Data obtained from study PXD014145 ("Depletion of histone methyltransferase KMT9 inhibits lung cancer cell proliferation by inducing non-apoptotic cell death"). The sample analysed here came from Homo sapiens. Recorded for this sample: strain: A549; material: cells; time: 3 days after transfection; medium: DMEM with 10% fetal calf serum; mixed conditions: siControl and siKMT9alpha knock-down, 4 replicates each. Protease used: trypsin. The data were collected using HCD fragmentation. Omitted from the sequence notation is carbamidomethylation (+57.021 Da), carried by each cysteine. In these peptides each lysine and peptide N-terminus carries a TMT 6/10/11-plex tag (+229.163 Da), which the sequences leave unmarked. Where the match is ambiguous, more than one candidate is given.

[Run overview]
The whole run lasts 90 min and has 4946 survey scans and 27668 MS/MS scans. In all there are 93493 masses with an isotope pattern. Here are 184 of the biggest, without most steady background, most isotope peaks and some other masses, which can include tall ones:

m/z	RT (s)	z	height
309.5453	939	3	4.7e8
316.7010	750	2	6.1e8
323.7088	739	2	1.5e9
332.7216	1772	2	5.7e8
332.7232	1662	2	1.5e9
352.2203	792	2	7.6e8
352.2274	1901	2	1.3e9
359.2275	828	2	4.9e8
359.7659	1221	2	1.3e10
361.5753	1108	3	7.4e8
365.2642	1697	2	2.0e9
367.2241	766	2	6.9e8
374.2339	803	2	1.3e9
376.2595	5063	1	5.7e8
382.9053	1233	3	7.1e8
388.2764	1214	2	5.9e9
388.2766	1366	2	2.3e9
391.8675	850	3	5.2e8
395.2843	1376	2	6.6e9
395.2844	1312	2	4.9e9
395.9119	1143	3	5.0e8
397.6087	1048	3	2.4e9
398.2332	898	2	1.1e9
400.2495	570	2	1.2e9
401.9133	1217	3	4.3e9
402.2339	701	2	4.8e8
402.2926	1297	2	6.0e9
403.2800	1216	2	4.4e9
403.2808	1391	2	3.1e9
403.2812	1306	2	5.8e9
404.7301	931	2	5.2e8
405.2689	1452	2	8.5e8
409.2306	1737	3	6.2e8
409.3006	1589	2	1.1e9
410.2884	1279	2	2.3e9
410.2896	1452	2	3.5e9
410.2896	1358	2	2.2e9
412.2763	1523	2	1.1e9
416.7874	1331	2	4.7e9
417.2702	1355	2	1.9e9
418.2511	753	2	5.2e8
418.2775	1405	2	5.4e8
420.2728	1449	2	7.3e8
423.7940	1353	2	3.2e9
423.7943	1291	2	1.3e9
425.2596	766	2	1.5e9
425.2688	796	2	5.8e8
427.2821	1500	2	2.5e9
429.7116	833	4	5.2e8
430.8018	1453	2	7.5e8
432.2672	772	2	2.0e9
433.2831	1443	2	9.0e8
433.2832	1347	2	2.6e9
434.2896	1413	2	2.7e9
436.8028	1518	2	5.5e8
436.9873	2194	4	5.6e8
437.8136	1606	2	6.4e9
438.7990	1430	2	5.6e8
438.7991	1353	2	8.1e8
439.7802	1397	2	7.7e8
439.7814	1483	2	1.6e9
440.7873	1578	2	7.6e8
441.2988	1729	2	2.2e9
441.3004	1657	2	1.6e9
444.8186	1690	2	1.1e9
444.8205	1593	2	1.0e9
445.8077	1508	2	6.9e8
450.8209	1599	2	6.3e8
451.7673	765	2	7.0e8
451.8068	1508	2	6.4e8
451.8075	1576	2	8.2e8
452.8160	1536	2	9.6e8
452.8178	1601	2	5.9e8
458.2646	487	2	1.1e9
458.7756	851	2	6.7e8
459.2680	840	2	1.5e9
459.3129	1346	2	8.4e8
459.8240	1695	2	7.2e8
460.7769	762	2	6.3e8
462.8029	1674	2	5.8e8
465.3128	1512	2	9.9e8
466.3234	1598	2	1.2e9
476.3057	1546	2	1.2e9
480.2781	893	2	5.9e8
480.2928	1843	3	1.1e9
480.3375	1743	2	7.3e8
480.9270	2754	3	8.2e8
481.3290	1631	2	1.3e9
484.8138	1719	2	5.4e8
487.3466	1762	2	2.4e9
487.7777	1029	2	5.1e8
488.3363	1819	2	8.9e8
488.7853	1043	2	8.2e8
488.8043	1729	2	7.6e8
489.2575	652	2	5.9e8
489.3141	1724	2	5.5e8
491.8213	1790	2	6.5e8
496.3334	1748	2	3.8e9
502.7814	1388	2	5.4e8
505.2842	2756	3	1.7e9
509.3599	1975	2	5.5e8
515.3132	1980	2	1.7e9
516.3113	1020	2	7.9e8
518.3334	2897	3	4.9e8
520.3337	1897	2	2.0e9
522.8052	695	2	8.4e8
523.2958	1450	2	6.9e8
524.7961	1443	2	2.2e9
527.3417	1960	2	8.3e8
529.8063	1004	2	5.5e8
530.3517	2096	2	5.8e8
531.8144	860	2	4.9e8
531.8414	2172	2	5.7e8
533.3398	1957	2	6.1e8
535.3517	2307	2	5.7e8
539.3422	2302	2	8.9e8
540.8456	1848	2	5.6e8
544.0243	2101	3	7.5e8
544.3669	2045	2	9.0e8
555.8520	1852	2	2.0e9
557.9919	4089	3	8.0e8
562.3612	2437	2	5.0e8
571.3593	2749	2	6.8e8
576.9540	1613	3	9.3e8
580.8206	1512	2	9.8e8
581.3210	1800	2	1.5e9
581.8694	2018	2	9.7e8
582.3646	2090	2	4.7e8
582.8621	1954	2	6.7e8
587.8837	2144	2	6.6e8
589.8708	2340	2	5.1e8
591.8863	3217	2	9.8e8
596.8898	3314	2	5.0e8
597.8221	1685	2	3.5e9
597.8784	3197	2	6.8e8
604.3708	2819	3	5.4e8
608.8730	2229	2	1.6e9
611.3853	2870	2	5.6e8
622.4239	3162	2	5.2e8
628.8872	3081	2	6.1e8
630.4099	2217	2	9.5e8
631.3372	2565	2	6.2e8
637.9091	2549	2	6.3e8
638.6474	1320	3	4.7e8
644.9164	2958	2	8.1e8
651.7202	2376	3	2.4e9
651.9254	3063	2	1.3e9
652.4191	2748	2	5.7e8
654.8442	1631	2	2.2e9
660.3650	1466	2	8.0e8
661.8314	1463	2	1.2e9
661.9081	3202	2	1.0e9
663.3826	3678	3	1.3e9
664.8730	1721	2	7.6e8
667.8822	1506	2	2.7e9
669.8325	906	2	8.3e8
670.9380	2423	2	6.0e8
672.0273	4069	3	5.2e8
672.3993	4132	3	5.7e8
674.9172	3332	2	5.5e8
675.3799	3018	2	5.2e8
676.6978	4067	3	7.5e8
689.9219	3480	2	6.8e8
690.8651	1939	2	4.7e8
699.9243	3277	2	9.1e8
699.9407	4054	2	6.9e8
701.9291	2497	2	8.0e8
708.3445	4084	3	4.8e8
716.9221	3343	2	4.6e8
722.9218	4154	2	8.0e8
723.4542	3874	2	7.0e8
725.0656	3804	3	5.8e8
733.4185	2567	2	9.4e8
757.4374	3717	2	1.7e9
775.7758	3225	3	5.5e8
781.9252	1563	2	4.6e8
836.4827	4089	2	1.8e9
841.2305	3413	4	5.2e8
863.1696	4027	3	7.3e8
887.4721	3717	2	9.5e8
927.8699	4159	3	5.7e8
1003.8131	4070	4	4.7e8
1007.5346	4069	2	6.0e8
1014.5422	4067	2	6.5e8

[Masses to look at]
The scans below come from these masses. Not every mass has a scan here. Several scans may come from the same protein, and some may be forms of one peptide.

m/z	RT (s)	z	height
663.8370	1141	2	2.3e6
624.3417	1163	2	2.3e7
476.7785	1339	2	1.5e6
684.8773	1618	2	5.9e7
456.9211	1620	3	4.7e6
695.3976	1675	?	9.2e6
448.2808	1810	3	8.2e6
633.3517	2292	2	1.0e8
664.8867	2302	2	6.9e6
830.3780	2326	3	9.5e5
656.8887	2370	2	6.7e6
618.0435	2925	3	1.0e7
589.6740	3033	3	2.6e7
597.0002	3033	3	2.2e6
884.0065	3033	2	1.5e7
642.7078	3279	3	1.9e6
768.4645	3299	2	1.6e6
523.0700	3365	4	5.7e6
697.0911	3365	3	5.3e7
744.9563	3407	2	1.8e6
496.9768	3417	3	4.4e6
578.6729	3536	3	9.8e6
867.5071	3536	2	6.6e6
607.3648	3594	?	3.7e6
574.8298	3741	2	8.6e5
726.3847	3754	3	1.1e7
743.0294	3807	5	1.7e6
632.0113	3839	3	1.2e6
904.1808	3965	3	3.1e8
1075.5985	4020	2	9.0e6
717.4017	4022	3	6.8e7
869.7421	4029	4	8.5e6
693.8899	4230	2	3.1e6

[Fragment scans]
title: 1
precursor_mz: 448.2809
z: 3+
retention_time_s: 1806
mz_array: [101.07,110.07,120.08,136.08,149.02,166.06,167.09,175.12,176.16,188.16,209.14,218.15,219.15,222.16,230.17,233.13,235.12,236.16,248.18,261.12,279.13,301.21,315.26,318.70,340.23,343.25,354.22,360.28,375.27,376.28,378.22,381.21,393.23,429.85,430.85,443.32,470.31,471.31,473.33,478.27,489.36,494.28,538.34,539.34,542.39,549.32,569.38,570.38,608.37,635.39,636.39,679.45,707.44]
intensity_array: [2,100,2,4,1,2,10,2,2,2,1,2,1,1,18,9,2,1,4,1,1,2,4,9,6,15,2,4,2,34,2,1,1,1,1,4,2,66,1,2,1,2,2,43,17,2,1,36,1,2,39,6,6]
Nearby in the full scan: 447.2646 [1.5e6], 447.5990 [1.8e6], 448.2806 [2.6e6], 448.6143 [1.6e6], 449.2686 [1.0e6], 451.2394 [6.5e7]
Interpreted peaks: 101.07 (imm Q) | 110.07 (imm H) | 136.08 (imm Y) | 230.17 (cleaved tag) | 233.13 (internal PY-28) | 235.12 (internal HP) | 261.12 (internal PY) | 315.26 (a1) | 318.70 (y3^2+) | 343.25 (b1) | 354.22 (b4^2+) | 376.28 (y1) | 443.32 (a2) | 471.31 (b2) | 539.34 (y2) | 542.39 (a3) | 570.38 (b3) | 636.39 (y3) | 679.45 (a4) | 707.44 (b4)
Leading candidate: IQVHPYK (99%)
Source protein: Xaa-Pro aminopeptidase 1 (XPNPEP1, Q9NQW7)

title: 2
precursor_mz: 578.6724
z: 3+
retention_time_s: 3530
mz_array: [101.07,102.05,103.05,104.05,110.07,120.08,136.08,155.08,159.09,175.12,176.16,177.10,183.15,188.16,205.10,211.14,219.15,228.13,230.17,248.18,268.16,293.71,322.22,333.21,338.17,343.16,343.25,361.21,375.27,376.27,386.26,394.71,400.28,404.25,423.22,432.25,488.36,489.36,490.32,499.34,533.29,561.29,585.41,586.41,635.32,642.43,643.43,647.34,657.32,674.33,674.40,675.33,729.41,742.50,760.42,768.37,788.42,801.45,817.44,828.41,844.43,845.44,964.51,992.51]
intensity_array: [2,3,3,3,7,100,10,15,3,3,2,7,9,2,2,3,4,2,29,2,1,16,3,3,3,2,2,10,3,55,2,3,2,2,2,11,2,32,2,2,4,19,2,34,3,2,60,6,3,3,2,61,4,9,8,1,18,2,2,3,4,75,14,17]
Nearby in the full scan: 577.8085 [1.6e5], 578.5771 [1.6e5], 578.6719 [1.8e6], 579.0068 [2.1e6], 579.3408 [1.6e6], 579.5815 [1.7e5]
Interpreted peaks: 102.05 (imm E) | 104.05 (imm M) | 120.08 (imm F) | 155.08 (internal GP) | 177.10 (internal GF-28) | 183.15 (internal PL-28) | 205.10 (internal GF) | 211.14 (internal PL) | 228.13 (internal NL) | 230.17 (cleaved tag) | 268.16 (internal GPL) | 293.71 (y3^2+) | 322.22 (y4^2+) | 333.21 (a1) | 361.21 (b1) | 376.27 (y1) | 404.25 (a2) | 432.25 (b2) | 489.36 (y2) | 533.29 (a3) | 561.29 (b3) | 586.41 (y3) | 643.43 (y4) | 647.34 (a4) | 657.32 (b4-18) | 675.33 (b4) | 742.50 (y5) | 760.42 (a5) | 788.42 (b5) | 817.44 (a6) | 828.41 (b6-17) | 845.44 (b6) | 964.51 (a7) | 992.51 (b7)
Leading candidate: MAENLGFVGPLK (99%)
Source protein: Succinate--CoA ligase [GDP-forming] subunit beta, mitochondrial (SUCLG2, Q96I99)

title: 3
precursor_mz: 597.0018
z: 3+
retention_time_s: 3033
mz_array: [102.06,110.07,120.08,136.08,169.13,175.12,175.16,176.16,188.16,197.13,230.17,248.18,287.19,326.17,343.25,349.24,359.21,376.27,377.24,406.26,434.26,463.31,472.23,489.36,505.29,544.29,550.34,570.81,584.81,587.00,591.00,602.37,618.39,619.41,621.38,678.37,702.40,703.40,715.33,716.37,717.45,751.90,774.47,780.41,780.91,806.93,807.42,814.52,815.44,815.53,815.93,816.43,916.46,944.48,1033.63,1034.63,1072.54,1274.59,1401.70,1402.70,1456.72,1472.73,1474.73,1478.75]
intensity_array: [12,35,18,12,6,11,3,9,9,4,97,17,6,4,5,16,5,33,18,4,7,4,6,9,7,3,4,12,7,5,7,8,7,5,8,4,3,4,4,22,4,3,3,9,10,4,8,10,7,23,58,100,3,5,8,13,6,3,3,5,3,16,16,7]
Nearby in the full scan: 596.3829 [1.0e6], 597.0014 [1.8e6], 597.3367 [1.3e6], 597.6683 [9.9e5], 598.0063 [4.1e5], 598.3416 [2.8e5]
Interpreted peaks: 120.08 (imm F) | 230.17 (cleaved tag) | 287.19 (b1) | 376.27 (y1) | 406.26 (a2) | 434.26 (b2) | 463.31 (y2) | 505.29 (b3) | 550.34 (y3) | 591.00 (prec-18^3+) | 618.39 (b4) | 621.38 (y4) | 678.37 (y12^2+) | 717.45 (b5) | 751.90 (y13^2+) | 774.47 (b6) | 916.46 (y7) | 1072.54 (y9)
Leading candidate: GFALVGVGSEASSK, carrying a sodium ion in place of a proton (+21.982 Da) at an undetermined site (90%)
Source protein: Cleavage and polyadenylation specificity factor subunit 6 (CPSF6, Q16630)

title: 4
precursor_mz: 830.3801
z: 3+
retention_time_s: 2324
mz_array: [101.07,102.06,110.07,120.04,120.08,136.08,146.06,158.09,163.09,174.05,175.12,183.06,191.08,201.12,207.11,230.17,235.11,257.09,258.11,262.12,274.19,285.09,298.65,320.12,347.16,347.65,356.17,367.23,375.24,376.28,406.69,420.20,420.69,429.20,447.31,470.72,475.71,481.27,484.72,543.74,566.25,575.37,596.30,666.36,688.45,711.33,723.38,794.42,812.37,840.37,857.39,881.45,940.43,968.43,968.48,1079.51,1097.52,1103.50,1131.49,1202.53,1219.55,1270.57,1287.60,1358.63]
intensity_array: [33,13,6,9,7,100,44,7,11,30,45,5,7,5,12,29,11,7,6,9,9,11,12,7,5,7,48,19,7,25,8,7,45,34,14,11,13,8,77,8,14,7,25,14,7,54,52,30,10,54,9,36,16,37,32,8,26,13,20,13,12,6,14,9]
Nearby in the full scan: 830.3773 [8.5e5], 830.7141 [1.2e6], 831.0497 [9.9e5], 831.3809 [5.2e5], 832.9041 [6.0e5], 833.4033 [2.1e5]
Interpreted peaks: 101.07 (imm Q) | 102.06 (imm E) | 110.07 (imm H) | 120.08 (imm F) | 136.08 (imm Y) | 158.09 (y1-17) | 175.12 (y1) | 230.17 (cleaved tag) | 475.71 (y7-18^2+) | 481.27 (b2) | 484.72 (y7^2+) | 566.25 (y8^2+) | 881.45 (b6) | 968.43 (y7) | 1131.49 (y8)
Leading candidate: NHSNAQFIESYVCRMCSR selected as M+1 (30%)
Source protein: Lysine-specific demethylase 5C (KDM5C, P41229), if the peptide is right

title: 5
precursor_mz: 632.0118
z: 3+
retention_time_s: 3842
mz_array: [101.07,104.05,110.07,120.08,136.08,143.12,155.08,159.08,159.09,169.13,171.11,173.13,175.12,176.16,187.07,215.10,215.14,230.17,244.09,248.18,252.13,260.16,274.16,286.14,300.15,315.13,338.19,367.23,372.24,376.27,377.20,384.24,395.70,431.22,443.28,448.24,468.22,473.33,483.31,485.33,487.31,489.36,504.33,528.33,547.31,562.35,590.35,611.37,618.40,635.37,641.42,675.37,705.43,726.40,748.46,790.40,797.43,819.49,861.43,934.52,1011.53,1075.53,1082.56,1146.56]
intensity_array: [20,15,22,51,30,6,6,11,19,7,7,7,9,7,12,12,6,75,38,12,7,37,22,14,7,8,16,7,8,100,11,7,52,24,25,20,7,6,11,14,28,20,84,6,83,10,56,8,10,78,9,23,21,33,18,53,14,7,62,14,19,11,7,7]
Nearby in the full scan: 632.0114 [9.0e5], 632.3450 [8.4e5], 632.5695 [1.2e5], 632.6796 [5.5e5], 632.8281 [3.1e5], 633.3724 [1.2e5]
Interpreted peaks: 101.07 (imm Q) | 104.05 (imm M) | 143.12 (internal AV-28) | 159.08 (internal DA-28) | 171.11 (internal AV) | 187.07 (internal DA) | 215.10 (internal VD) | 230.17 (cleaved tag) | 244.09 (internal QD) | 286.14 (internal DAV) | 300.15 (internal DAL) | 315.13 (internal QDA) | 376.27 (y1) | 377.20 (b1) | 384.24 (b2-64) | 448.24 (b2) | 483.31 (b3-64) | 487.31 (y2-17) | 504.33 (y2) | 547.31 (b3) | 611.37 (b4-64) | 635.37 (y3) | 675.37 (b4) | 726.40 (b5-64) | 748.46 (y4) | 790.40 (b5) | 797.43 (b6-64) | 819.49 (y5) | 861.43 (b6) | 934.52 (y6) | 1011.53 (b8-64) | 1075.53 (b8) | 1082.56 (b9-64) | 1146.56 (b9)
Leading candidate: M[Oxidation]AVQDAVDALMQK (99%)
Source protein: Ran GTPase-activating protein 1 (RANGAP1, P46060)

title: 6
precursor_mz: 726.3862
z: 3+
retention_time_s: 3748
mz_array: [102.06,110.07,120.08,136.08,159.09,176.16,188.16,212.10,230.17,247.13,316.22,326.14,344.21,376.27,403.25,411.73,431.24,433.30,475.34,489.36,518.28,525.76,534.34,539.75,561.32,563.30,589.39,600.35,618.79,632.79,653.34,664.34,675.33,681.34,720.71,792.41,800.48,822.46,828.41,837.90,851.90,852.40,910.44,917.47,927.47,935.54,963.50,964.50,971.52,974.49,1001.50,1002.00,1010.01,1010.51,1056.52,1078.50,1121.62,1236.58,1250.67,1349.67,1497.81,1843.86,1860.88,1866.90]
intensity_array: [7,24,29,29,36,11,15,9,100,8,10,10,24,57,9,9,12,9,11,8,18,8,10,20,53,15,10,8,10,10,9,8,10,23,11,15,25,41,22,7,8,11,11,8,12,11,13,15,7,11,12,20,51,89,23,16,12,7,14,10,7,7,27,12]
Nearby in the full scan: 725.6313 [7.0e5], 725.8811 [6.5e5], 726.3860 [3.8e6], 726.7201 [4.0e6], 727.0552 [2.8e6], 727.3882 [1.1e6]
Interpreted peaks: none made
Leading candidate: none found

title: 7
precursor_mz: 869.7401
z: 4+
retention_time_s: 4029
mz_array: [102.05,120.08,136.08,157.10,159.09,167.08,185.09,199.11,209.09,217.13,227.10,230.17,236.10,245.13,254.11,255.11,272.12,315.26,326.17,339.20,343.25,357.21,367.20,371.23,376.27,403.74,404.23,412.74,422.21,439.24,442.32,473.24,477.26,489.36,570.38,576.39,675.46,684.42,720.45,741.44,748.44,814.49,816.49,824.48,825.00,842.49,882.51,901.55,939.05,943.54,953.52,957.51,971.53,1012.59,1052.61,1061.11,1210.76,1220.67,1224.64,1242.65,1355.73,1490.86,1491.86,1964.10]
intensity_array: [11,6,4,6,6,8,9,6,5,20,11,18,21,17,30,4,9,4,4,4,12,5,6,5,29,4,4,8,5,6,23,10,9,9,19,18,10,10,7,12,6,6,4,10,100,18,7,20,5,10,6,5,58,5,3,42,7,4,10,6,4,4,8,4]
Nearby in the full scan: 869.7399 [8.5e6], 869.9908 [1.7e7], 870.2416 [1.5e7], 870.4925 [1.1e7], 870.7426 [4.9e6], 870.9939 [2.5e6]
Interpreted peaks: 102.05 (imm E) | 120.08 (imm F) | 157.10 (internal PS-28) | 167.08 (internal PS-18) | 185.09 (internal PS) | 199.11 (internal EP-28) | 209.09 (internal EP-18) | 217.13 (internal PF-28) | 227.10 (internal EP) | 230.17 (cleaved tag) | 245.13 (internal PF) | 254.11 (internal PSS-18) | 272.12 (internal PSS) | 315.26 (a1) | 326.17 (internal LDP) | 343.25 (b1) | 376.27 (y1) | 439.24 (internal PNAR) | 442.32 (b2) | 473.24 (internal PFLD) | 489.36 (y2) | 570.38 (b3) | 576.39 (y3) | 675.46 (y4) | 684.42 (b4) | 741.44 (b5) | 814.49 (a6) | 816.49 (y13-17^2+) | 824.48 (b6-18) | 825.00 (y13^2+) | 842.49 (b6) | 882.51 (y14^2+) | 901.55 (y6) | 939.05 (y15^2+) | 943.54 (a7) | 953.52 (b7-18) | 971.53 (b7) | 1012.59 (y16^2+) | 1052.61 (y17-17^2+) | 1061.11 (y17^2+) | 1210.76 (y9) | 1224.64 (b10-18) | 1242.65 (b10) | 1355.73 (b11)
Leading candidate: LVQNGTEPSSLPFLDPNARPLVPEVSIK (90%)
Source protein: Multifunctional protein CAD (CAD, P27708)

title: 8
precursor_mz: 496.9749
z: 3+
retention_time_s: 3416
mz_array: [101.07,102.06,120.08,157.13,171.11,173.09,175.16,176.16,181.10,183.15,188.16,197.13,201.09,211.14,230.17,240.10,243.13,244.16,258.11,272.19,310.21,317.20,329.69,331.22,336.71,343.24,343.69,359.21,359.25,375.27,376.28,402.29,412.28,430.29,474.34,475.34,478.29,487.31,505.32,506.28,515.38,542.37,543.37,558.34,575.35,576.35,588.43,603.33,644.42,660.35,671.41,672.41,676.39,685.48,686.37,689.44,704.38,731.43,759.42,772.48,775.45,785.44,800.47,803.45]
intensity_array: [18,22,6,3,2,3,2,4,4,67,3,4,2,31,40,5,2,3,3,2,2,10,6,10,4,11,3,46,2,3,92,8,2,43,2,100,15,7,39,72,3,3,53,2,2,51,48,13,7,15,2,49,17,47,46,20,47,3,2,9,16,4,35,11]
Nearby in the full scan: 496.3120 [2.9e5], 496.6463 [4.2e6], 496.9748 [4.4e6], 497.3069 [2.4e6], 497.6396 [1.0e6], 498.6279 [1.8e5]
Interpreted peaks: 101.07 (imm Q) | 102.06 (imm E) | 230.17 (cleaved tag) | 244.16 (y2-18^2+) | 317.20 (b1) | 336.71 (y4-17^2+) | 359.25 (y1-17) | 376.28 (y1) | 402.29 (a2) | 412.28 (b2-18) | 430.29 (b2) | 487.31 (y2-18) | 505.32 (y2) | 515.38 (a3) | 543.37 (b3) | 558.34 (y3-18) | 576.35 (y3) | 644.42 (a4) | 672.41 (b4) | 689.44 (y4) | 772.48 (a5) | 800.47 (b5)
Leading candidate: SILEQLAEK (99%)
Source protein: Multifunctional protein CAD (CAD, P27708)

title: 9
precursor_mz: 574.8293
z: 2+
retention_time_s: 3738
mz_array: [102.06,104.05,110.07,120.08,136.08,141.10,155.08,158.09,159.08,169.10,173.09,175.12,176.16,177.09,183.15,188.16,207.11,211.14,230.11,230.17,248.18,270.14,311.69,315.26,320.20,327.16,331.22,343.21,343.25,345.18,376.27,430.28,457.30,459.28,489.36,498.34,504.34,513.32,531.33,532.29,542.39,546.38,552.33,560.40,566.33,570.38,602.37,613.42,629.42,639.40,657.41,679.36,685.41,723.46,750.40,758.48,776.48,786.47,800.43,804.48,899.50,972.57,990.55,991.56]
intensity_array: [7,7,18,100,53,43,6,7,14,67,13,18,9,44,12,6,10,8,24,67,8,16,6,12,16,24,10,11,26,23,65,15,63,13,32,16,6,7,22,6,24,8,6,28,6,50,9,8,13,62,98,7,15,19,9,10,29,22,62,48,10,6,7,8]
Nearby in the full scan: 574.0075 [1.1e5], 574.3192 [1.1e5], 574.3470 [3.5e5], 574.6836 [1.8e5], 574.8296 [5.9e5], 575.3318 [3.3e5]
Interpreted peaks: 120.08 (imm F) | 141.10 (internal PA-28) | 155.08 (internal AT-18) | 159.08 (y2-18) | 169.10 (internal PA) | 173.09 (internal AT) | 177.09 (y2) | 230.11 (y3-18) | 230.17 (cleaved tag) | 270.14 (internal PAT) | 315.26 (a1) | 327.16 (y4-18) | 343.25 (b1) | 345.18 (y4) | 457.30 (b2) | 542.39 (a3) | 570.38 (b3) | 629.42 (a4) | 639.40 (b4-18) | 657.41 (b4) | 776.48 (a5) | 786.47 (b5-18) | 804.48 (b5) | 972.57 (b7)
Leading candidate: LNISFPATG (99%)
Source protein: Small ribosomal subunit protein eS6 (RPS6, P62753)

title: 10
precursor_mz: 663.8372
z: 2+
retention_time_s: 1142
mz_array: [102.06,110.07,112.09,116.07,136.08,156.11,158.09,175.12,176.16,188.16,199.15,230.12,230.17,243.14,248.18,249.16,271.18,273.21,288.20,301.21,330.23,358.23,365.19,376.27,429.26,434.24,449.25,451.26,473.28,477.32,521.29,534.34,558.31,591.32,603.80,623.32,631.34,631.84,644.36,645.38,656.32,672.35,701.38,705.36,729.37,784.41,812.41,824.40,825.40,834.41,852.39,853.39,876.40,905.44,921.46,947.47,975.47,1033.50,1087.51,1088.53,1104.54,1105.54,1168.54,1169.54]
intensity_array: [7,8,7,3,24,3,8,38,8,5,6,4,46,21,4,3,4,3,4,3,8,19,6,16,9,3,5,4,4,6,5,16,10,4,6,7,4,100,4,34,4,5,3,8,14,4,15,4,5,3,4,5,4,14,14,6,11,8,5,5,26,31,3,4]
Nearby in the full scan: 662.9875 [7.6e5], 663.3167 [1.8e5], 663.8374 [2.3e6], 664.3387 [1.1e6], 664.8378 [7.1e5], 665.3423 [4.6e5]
Interpreted peaks: 102.06 (imm E) | 112.09 (imm R-17) | 136.08 (imm Y) | 158.09 (y1-17) | 175.12 (y1) | 230.17 (cleaved tag) | 271.18 (y2-17) | 288.20 (y2) | 330.23 (a1) | 358.23 (b1) | 429.26 (b2) | 434.24 (y3-17) | 451.26 (y3) | 558.31 (b3) | 591.32 (y5-64) | 631.84 (prec-64^2+) | 644.36 (a4) | 672.35 (b4) | 701.38 (a5) | 705.36 (y6-64) | 729.37 (b5) | 812.41 (b6-64) | 834.41 (y7-64) | 876.40 (b6) | 905.44 (y8-64) | 975.47 (b7-64)
Leading candidate: QAENGM[Oxidation]YIR (99%)
Source protein: Multifunctional protein CAD (CAD, P27708)

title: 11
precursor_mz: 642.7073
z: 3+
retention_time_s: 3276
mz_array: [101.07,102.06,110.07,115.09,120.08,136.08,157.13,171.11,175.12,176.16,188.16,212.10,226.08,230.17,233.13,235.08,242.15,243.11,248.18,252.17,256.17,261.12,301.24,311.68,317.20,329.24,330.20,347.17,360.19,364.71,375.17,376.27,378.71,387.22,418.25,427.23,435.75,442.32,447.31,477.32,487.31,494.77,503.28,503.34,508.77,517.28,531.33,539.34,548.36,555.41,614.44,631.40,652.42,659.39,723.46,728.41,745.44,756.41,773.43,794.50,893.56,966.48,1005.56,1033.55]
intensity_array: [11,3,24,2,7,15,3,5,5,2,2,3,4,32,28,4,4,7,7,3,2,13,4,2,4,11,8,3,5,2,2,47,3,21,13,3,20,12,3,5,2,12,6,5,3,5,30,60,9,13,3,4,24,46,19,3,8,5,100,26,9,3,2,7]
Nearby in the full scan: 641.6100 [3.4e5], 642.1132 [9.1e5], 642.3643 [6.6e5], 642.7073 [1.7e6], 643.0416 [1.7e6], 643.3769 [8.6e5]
Interpreted peaks: 101.07 (imm Q) | 136.08 (imm Y) | 171.11 (internal VA) | 212.10 (internal NP) | 230.17 (cleaved tag) | 233.13 (internal PY-28) | 242.15 (internal IQ) | 243.11 (internal QN) | 256.17 (internal AAL) | 261.12 (internal PY) | 317.20 (b1) | 360.19 (internal PYV) | 375.17 (internal NPY) | 376.27 (y1) | 418.25 (b2) | 503.34 (a3) | 531.33 (b3) | 539.34 (y2) | 631.40 (a4) | 652.42 (y3) | 659.39 (b4) | 723.46 (y4) | 745.44 (a5) | 756.41 (b5-17) | 773.43 (b5) | 794.50 (y5) | 893.56 (y6) | 1005.56 (a7) | 1033.55 (b7)
Leading candidate: STIQNPYVAALYK (99%)
Source protein: Phospholipid phosphatase 3 (PLPP3, O14495)

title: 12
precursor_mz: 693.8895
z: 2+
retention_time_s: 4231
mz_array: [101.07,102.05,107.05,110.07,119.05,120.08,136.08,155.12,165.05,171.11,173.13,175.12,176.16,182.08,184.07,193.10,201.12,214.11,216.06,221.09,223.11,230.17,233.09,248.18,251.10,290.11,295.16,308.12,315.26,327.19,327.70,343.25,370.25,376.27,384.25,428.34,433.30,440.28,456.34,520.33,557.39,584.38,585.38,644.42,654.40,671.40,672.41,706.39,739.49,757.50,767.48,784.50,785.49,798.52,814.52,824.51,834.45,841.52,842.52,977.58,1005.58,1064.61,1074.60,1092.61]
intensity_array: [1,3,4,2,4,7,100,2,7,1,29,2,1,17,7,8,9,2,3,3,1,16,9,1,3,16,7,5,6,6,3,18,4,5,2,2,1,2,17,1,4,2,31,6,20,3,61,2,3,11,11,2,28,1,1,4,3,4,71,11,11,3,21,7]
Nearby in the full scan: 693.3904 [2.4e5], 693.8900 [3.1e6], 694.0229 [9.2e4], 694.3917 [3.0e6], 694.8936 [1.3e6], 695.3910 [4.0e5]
Interpreted peaks: 102.05 (imm E) | 136.08 (imm Y) | 171.11 (internal LG) | 173.13 (internal SL-28) | 182.08 (y1) | 193.10 (internal GY-28) | 201.12 (internal SL) | 221.09 (internal GY) | 223.11 (internal YS-28) | 230.17 (cleaved tag) | 233.09 (internal YS-18) | 251.10 (internal YS) | 290.11 (internal GYS-18) | 295.16 (y2) | 308.12 (internal GYS) | 315.26 (a1) | 343.25 (b1) | 428.34 (a2) | 456.34 (b2) | 557.39 (a3) | 585.38 (b3) | 644.42 (a4) | 654.40 (b4-18) | 672.41 (b4) | 757.50 (a5) | 767.48 (b5-18) | 785.49 (b5) | 814.52 (a6) | 824.51 (b6-18) | 842.52 (b6) | 977.58 (a7) | 1005.58 (b7) | 1064.61 (a8) | 1074.60 (b8-18) | 1092.61 (b8)
Leading candidate: LLESLGYSLY (99%)
Source protein: Multifunctional protein CAD (CAD, P27708)

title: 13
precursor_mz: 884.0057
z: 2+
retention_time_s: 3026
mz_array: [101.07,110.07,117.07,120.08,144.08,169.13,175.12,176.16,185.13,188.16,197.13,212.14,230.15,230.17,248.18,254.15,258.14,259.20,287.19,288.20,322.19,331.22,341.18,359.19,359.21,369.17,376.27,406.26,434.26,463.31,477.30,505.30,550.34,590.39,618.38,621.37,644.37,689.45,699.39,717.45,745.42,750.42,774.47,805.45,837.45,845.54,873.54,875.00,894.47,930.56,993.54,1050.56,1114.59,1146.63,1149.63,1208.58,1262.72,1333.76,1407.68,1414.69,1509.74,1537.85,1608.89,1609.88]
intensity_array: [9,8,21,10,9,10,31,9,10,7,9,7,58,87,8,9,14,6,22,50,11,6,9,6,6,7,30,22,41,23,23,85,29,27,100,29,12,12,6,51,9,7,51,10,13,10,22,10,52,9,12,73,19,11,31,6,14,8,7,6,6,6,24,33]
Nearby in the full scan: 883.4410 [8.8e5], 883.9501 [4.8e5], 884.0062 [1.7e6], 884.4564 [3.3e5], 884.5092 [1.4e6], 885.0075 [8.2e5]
Compared with scan 3, the neutral mass is about 21.99 Da lighter. Recurring here: scan 3's b3, b4, b5, b6, y1, y2, y3 and y4. Moved by the same mass: that scan's y7 to 894.47, y9 to 1050.56.
Interpreted peaks: 120.08 (imm F) | 185.13 (internal AL) | 230.17 (cleaved tag) | 259.20 (a1) | 287.19 (b1) | 376.27 (y1) | 406.26 (a2) | 434.26 (b2) | 463.31 (y2) | 477.30 (a3) | 505.30 (b3) | 550.34 (y3) | 590.39 (a4) | 618.38 (b4) | 621.37 (y4) | 689.45 (a5) | 717.45 (b5) | 750.42 (y5) | 774.47 (b6) | 837.45 (y6) | 845.54 (a7) | 873.54 (b7) | 875.00 (prec-18^2+) | 894.47 (y7) | 930.56 (b8) | 993.54 (y8) | 1050.56 (y9) | 1146.63 (b10) | 1149.63 (y10) | 1262.72 (y11) | 1333.76 (y12)
Leading candidate: GFALVGVGSEASSK (99%)
Source protein: Cleavage and polyadenylation specificity factor subunit 6 (CPSF6, Q16630)

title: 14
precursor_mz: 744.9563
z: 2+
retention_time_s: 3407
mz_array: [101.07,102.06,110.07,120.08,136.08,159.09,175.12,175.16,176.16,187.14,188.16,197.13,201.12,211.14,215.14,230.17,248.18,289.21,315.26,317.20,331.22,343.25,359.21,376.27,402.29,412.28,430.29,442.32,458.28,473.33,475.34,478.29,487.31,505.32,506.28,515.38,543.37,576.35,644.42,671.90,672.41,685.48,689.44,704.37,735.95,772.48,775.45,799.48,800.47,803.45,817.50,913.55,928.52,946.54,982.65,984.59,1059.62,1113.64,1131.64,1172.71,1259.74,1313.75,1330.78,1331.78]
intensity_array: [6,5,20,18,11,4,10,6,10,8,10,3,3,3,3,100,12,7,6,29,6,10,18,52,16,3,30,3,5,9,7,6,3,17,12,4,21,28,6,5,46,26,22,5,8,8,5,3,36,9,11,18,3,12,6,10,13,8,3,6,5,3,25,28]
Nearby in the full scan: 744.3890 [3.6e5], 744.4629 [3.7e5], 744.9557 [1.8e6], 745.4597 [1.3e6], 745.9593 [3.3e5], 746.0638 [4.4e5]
The same neutral mass as scan 8, at another charge and at about the same time. Recurring here: that scan's b2, b3, b4, b5, y1, y2, y3 and y4.
Interpreted peaks: 101.07 (imm Q) | 102.06 (imm E) | 230.17 (cleaved tag) | 289.21 (a1) | 317.20 (b1) | 376.27 (y1) | 402.29 (a2) | 412.28 (b2-18) | 430.29 (b2) | 487.31 (y2-18) | 505.32 (y2) | 515.38 (a3) | 543.37 (b3) | 576.35 (y3) | 644.42 (a4) | 672.41 (b4) | 689.44 (y4) | 735.95 (prec-18^2+) | 772.48 (a5) | 800.47 (b5) | 817.50 (y5) | 913.55 (b6) | 928.52 (y6-18) | 946.54 (y6) | 984.59 (b7) | 1059.62 (y7) | 1113.64 (b8) | 1172.71 (y8)
Leading candidate: SILEQLAEK (99%)
Source protein: Multifunctional protein CAD (CAD, P27708)

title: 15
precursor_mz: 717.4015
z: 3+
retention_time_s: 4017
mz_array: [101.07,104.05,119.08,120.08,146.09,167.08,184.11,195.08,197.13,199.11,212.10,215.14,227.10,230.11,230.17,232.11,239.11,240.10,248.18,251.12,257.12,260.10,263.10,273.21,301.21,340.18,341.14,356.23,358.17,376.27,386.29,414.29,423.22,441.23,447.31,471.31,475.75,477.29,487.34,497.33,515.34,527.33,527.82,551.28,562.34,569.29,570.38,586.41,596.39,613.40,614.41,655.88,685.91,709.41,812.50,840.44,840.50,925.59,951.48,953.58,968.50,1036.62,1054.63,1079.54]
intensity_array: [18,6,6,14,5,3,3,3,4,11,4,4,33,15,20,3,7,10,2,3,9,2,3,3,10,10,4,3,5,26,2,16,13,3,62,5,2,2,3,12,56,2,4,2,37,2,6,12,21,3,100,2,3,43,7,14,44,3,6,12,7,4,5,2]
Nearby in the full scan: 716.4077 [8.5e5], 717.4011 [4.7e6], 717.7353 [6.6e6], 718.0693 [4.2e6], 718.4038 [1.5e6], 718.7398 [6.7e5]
Interpreted peaks: 101.07 (imm Q) | 104.05 (imm M) | 120.08 (imm F) | 197.13 (internal VP) | 199.11 (internal PE-28) | 212.10 (internal TQ-18) | 215.14 (internal LT) | 227.10 (internal PE) | 230.11 (internal TQ) | 230.17 (cleaved tag) | 232.11 (internal QM-28) | 257.12 (internal QQ) | 260.10 (internal QM) | 263.10 (internal FD) | 273.21 (a1) | 301.21 (b1) | 340.18 (internal PEL) | 358.17 (internal TQQ) | 376.27 (y1) | 386.29 (a2) | 414.29 (b2) | 441.23 (internal PELT) | 447.31 (y2) | 475.75 (y6-18^2+) | 487.34 (a3) | 497.33 (b3-18) | 515.34 (b3) | 562.34 (y3) | 569.29 (internal PELTQ) | 586.41 (a4) | 596.39 (b4-18) | 614.41 (b4) | 709.41 (y4) | 812.50 (a6) | 840.44 (y5) | 840.50 (b6) | 925.59 (a7) | 951.48 (y6-17) | 953.58 (b7) | 968.50 (y6) | 1036.62 (b8-18) | 1054.63 (b8) | 1079.54 (y7-17)
Leading candidate: ALTVPELTQQMFDAK (99%)
Source protein: Tubulin beta-4A chain (TUBB4A, P04350) (or a close relative)

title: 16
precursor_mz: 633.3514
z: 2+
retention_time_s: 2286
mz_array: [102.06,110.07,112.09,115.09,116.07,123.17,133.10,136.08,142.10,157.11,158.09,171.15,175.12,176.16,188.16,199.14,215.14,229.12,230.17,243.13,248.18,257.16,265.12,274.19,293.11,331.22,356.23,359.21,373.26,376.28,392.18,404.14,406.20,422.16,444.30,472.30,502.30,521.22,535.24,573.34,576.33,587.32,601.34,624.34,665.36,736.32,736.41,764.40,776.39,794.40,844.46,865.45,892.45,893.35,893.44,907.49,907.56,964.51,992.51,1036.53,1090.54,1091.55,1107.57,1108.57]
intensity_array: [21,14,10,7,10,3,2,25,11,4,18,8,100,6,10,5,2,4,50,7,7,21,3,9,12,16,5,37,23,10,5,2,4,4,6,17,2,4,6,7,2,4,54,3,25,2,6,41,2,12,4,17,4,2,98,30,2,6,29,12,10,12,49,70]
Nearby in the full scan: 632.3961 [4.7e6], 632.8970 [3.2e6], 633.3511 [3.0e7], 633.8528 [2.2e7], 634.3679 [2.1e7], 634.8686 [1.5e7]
Interpreted peaks: 102.06 (imm E) | 112.09 (imm R-17) | 136.08 (imm Y) | 157.11 (y1-18) | 158.09 (y1-17) | 171.15 (internal VV-28) | 175.12 (y1) | 199.14 (internal VV) | 215.14 (internal IE-28) | 229.12 (internal EV) | 230.17 (cleaved tag) | 243.13 (internal IE) | 257.16 (y2-17) | 265.12 (internal EY-28) | 274.19 (y2) | 293.11 (internal EY) | 331.22 (a1) | 356.23 (y3-17) | 359.21 (b1) | 373.26 (y3) | 392.18 (internal YEV) | 404.14 (internal EYE-18) | 406.20 (internal IEY) | 422.16 (internal EYE) | 444.30 (a2) | 472.30 (b2) | 502.30 (y4) | 521.22 (internal EYEV) | 535.24 (internal IEYE) | 573.34 (a3) | 601.34 (b3) | 624.34 (prec-18^2+) | 665.36 (y5) | 736.41 (a4) | 764.40 (b4) | 776.39 (y6-18) | 794.40 (y6) | 865.45 (a5) | 893.44 (b5) | 907.49 (y7) | 964.51 (a6) | 992.51 (b6)
Leading candidate: EIEYEVVR (99%)
Source protein: Multifunctional protein CAD (CAD, P27708) (or a close relative)

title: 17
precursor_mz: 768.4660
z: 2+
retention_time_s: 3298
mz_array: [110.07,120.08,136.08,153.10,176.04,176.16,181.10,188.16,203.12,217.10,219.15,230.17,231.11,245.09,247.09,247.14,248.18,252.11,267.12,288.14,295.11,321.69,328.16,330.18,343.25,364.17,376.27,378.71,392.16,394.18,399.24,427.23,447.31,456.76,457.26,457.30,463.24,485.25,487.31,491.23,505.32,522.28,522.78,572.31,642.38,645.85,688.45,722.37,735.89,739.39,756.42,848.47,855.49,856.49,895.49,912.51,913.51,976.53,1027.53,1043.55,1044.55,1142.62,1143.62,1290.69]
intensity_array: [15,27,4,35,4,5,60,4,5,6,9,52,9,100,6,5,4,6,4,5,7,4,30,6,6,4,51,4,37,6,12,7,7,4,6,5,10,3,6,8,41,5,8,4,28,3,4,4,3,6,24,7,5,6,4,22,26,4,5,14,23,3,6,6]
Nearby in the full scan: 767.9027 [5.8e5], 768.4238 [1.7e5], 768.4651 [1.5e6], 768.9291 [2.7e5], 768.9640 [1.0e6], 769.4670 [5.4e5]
Interpreted peaks: 136.08 (imm Y) | 230.17 (cleaved tag) | 343.25 (b1) | 376.27 (y1) | 447.31 (y2) | 457.30 (b2) | 688.45 (y4) | 848.47 (b5) | 976.53 (b6) | 1143.62 (b8-17)
Leading candidate: LNYLDQIAK (90%)
Source protein: Lysine-specific demethylase 5C (KDM5C, P41229) (or a close relative)

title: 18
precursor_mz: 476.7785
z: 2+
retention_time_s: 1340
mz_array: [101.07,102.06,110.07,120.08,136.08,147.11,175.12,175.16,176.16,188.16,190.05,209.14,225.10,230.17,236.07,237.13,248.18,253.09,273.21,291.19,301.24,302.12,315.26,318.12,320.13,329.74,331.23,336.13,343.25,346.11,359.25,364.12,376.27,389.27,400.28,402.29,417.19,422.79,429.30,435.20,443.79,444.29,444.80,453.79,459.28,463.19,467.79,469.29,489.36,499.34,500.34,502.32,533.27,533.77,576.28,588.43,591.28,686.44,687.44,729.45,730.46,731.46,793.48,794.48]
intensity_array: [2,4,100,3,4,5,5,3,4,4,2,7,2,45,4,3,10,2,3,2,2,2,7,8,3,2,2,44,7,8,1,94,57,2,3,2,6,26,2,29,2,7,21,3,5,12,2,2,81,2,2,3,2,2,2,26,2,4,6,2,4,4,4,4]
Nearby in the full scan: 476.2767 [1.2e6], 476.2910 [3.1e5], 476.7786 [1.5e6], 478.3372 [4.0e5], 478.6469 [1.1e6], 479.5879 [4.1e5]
Interpreted peaks: none made
Leading candidate: no confident match

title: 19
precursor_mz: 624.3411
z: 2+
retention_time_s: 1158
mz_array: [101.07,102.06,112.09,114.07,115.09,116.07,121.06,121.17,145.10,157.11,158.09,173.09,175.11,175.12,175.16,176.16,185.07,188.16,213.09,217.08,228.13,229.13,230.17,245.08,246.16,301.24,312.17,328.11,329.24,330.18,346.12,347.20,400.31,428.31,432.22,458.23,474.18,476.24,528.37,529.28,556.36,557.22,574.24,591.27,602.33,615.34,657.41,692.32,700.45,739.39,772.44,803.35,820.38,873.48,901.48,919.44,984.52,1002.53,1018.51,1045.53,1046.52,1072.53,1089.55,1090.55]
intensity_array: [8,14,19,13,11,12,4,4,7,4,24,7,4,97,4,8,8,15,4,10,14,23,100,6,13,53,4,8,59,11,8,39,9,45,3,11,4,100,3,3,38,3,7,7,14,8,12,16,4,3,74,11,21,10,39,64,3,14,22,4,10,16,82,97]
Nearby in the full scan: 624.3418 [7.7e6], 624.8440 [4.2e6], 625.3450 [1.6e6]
Interpreted peaks: 101.07 (imm Q) | 102.06 (imm E) | 112.09 (imm R-17) | 145.10 (internal TA-28) | 157.11 (y1-18) | 158.09 (y1-17) | 173.09 (internal TA) | 175.12 (y1) | 217.08 (internal TD) | 228.13 (internal VQ) | 229.13 (y2-17) | 230.17 (cleaved tag) | 245.08 (internal DE) | 246.16 (y2) | 301.24 (a1) | 328.11 (internal TDE-18) | 329.24 (b1) | 330.18 (y3-17) | 346.12 (internal TDE) | 347.20 (y3) | 400.31 (a2) | 428.31 (b2) | 458.23 (y4-18) | 474.18 (internal QTDE) | 476.24 (y4) | 528.37 (a3) | 556.36 (b3) | 574.24 (y5-17) | 591.27 (y5) | 615.34 (prec-18^2+) | 657.41 (b4) | 692.32 (y6) | 772.44 (b5) | 803.35 (y7-17) | 820.38 (y7) | 873.48 (a6) | 901.48 (b6) | 919.44 (y8) | 984.52 (b7-18) | 1002.53 (b7)
Leading candidate: VVQTDETAR (99%)
Source protein: Ubiquitin-like modifier-activating enzyme 6 (UBA6, A0AVT1)

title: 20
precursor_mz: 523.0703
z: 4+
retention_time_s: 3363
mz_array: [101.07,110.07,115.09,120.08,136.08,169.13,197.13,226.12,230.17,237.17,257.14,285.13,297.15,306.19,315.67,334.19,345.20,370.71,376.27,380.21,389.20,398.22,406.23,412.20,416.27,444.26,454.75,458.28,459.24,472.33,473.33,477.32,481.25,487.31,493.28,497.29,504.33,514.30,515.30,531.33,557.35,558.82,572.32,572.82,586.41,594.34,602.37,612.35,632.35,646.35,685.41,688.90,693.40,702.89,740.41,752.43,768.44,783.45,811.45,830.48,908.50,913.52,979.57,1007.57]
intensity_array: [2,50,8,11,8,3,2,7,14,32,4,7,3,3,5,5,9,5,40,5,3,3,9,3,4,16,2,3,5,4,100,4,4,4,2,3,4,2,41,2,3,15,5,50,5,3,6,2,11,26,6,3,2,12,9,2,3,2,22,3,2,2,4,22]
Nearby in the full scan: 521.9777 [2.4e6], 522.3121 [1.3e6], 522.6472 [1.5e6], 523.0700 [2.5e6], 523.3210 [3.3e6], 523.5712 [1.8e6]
Interpreted peaks: 101.07 (imm Q) | 110.07 (imm H) | 120.08 (imm F) | 169.13 (internal PV-28) | 197.13 (internal PV) | 226.12 (internal PQ) | 230.17 (cleaved tag) | 237.17 (y2^2+) | 257.14 (internal HF-28) | 285.13 (internal HF) | 297.15 (internal APQ) | 334.19 (internal PVH) | 345.20 (b1) | 376.27 (y1) | 398.22 (internal HFL) | 416.27 (a2) | 444.26 (b2) | 473.33 (y2) | 481.25 (internal PVHF) | 487.31 (a3) | 493.28 (internal PQAPV) | 497.29 (b3-18) | 515.30 (b3) | 572.82 (b9^2+) | 586.41 (y3) | 594.34 (b4-18) | 612.35 (b4) | 646.35 (b10^2+) | 693.40 (internal PVHFLV) | 702.89 (b11^2+) | 740.41 (b5) | 752.43 (b12^2+) | 783.45 (a6) | 811.45 (b6) | 908.50 (b7) | 979.57 (a8) | 1007.57 (b8)
Leading candidate: DVAPQAPVHFLVIPK (99%)
Source protein: Adenosine 5'-monophosphoramidase HINT2 (HINT2, Q9BX68)

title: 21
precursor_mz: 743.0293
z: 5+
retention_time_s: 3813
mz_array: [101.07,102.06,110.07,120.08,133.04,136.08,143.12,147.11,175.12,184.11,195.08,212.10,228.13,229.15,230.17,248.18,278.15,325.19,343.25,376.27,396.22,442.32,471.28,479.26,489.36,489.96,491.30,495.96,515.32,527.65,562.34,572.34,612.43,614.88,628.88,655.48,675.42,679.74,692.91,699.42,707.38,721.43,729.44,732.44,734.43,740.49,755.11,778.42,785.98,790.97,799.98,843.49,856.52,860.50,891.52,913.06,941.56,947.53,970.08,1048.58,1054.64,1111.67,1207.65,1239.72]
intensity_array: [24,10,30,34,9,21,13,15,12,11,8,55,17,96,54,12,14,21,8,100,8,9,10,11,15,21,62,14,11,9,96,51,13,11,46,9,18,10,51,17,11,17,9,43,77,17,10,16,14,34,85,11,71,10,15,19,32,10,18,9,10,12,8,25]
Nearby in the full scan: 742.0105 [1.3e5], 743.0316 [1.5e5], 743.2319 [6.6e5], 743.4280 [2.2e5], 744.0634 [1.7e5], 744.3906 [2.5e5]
Interpreted peaks: 101.07 (imm Q) | 102.06 (imm E) | 184.11 (internal NP-28) | 212.10 (internal NP) | 228.13 (internal NI) | 230.17 (cleaved tag) | 325.19 (internal INP) | 376.27 (y1) | 491.30 (y2) | 515.32 (b5^2+) | 562.34 (y3) | 572.34 (b6^2+) | 628.88 (b7^2+) | 675.42 (y4) | 692.91 (b8^2+) | 729.44 (internal LKEE) | 732.44 (y5) | 734.43 (b9-18^2+) | 790.97 (b10-18^2+) | 799.98 (b10^2+) | 856.52 (b11^2+) | 860.50 (y6) | 913.06 (b12^2+) | 947.53 (y7) | 970.08 (b13^2+) | 1048.58 (y8) | 1239.72 (b7-17)
Leading candidate: ALKEENIQTLLINPN[Deamidated]IATVQTSQGLADK (55%) or ALKEENIQTLLINPNIATVQTSQGLADK selected as M+1 (15%) or ALKEENIQTLLINPNIATVQ[Deamidated]TSQGLADK (15%)
Source protein: Multifunctional protein CAD (CAD, P27708)

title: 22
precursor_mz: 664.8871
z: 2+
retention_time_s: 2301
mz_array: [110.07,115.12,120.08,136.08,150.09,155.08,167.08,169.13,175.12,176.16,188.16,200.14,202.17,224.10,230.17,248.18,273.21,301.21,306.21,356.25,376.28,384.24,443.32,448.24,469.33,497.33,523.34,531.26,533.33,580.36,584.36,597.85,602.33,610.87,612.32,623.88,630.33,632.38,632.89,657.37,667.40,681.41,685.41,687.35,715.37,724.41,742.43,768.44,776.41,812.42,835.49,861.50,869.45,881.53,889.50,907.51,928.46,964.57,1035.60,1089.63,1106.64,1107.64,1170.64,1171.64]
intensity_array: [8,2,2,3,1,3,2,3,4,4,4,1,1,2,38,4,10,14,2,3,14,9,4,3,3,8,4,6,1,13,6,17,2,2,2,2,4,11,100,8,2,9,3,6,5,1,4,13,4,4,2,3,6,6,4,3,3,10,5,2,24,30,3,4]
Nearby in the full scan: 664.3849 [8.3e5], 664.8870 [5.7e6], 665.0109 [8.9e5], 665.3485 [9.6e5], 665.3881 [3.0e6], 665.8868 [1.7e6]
Interpreted peaks: 120.08 (imm F) | 230.17 (cleaved tag) | 273.21 (a1) | 301.21 (b1) | 376.28 (y1) | 384.24 (b2-64) | 448.24 (b2) | 497.33 (b3-64) | 523.34 (y2) | 533.33 (a3) | 580.36 (y3) | 584.36 (b4-64) | 632.89 (prec-64^2+) | 681.41 (y4) | 685.41 (b5-64) | 742.43 (b6-64) | 768.44 (y5) | 881.53 (y6) | 889.50 (b7-64) | 964.57 (y7-64)
Leading candidate: AM[Oxidation]LSTGFK (99%)
Source protein: Multifunctional protein CAD (CAD, P27708) (or a close relative)

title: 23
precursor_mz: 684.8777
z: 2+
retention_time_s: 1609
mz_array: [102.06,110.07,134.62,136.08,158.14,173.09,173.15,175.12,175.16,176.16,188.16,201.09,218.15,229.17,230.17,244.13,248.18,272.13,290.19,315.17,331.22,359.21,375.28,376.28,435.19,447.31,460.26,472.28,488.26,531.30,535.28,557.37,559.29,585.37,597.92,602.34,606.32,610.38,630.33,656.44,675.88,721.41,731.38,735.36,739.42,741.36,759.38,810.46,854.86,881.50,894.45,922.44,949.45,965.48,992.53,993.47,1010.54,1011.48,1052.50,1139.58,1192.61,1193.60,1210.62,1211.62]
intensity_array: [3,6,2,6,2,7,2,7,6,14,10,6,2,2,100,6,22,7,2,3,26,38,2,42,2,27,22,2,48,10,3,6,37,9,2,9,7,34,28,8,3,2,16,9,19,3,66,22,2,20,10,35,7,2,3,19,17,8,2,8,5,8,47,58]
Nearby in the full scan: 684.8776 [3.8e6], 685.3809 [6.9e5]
Interpreted peaks: 102.06 (imm E) | 136.08 (imm Y) | 173.09 (internal EA-28) | 201.09 (internal EA) | 230.17 (cleaved tag) | 272.13 (internal EAA) | 331.22 (a1) | 359.21 (b1) | 376.28 (y1) | 435.19 (internal AAEY) | 447.31 (y2) | 460.26 (a2) | 488.26 (b2) | 531.30 (a3) | 559.29 (b3) | 602.34 (a4) | 610.38 (y3) | 630.33 (b4) | 675.88 (prec-18^2+) | 721.41 (y4-18) | 731.38 (a5) | 739.42 (y4) | 741.36 (b5-18) | 759.38 (b5) | 810.46 (y5) | 881.50 (y6) | 894.45 (a6) | 922.44 (b6) | 965.48 (a7) | 992.53 (y7-18) | 993.47 (b7) | 1010.54 (y7)
Leading candidate: EEAAEYAK (99%)
Source protein: Small ribosomal subunit protein eS6 (RPS6, P62753)

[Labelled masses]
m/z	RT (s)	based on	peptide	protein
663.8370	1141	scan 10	QAENGM[Oxidation]YIR	CAD
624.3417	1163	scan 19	VVQTDETAR	UBA6
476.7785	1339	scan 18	unlabelled	-
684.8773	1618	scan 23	EEAAEYAK	RPS6
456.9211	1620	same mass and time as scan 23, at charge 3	EEAAEYAK	RPS6
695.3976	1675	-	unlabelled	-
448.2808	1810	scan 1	IQVHPYK	XPNPEP1
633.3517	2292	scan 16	EIEYEVVR	CAD (or a close relative)
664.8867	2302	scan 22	AM[Oxidation]LSTGFK	CAD (or a close relative)
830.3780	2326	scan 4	NHSNAQFIESYVCRMCSR selected as M+1 (only a guess)	KDM5C, if the peptide is right
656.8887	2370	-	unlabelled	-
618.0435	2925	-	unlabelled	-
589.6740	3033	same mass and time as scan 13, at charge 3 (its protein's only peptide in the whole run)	GFALVGVGSEASSK	CPSF6 (rests on one peptide)
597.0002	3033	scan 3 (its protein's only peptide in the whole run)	GFALVGVGSEASSK, carrying a sodium ion in place of a proton (+21.982 Da) at an undetermined site	CPSF6 (rests on one peptide)
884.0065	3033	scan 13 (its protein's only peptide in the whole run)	GFALVGVGSEASSK	CPSF6 (rests on one peptide)
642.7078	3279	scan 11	STIQNPYVAALYK	PLPP3
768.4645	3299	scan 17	LNYLDQIAK	KDM5C (or a close relative)
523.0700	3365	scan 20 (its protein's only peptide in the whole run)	DVAPQAPVHFLVIPK	HINT2 (rests on one peptide)
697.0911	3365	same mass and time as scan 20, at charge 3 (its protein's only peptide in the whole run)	DVAPQAPVHFLVIPK	HINT2 (rests on one peptide)
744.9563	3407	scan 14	SILEQLAEK	CAD
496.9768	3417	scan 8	SILEQLAEK	CAD
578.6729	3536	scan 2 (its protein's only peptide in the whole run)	MAENLGFVGPLK	SUCLG2 (rests on one peptide)
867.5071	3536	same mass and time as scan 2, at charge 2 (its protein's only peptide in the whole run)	MAENLGFVGPLK	SUCLG2 (rests on one peptide)
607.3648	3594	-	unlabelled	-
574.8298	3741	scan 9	LNISFPATG	RPS6
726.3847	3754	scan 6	unlabelled	-
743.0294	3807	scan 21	ALKEENIQTLLINPN[Deamidated]IATVQTSQGLADK (uncertain)	CAD
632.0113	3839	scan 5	M[Oxidation]AVQDAVDALMQK	RANGAP1
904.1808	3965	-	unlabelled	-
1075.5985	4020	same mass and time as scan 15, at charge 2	ALTVPELTQQMFDAK	TUBB4A (or a close relative)
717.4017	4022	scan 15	ALTVPELTQQMFDAK	TUBB4A (or a close relative)
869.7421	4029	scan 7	LVQNGTEPSSLPFLDPNARPLVPEVSIK	CAD
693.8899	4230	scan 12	LLESLGYSLY	CAD

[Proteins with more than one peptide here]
- Scans 7, 8, 10, 12, 14, 16, 21 and 22: 7 peptides of Multifunctional protein CAD (CAD, P27708). These scans cover residues 138-165, 422-449, 599-606, 1302-1309, 1334-1343, 1379-1387 and 2206-2214 of its 2225 residues. 2 of the peptides could also come from a close relative.
- Scans 9 and 23: 2 peptides of Small ribosomal subunit protein eS6 (RPS6, P62753). These scans cover residues 3-11 and 204-211 of its 249 residues.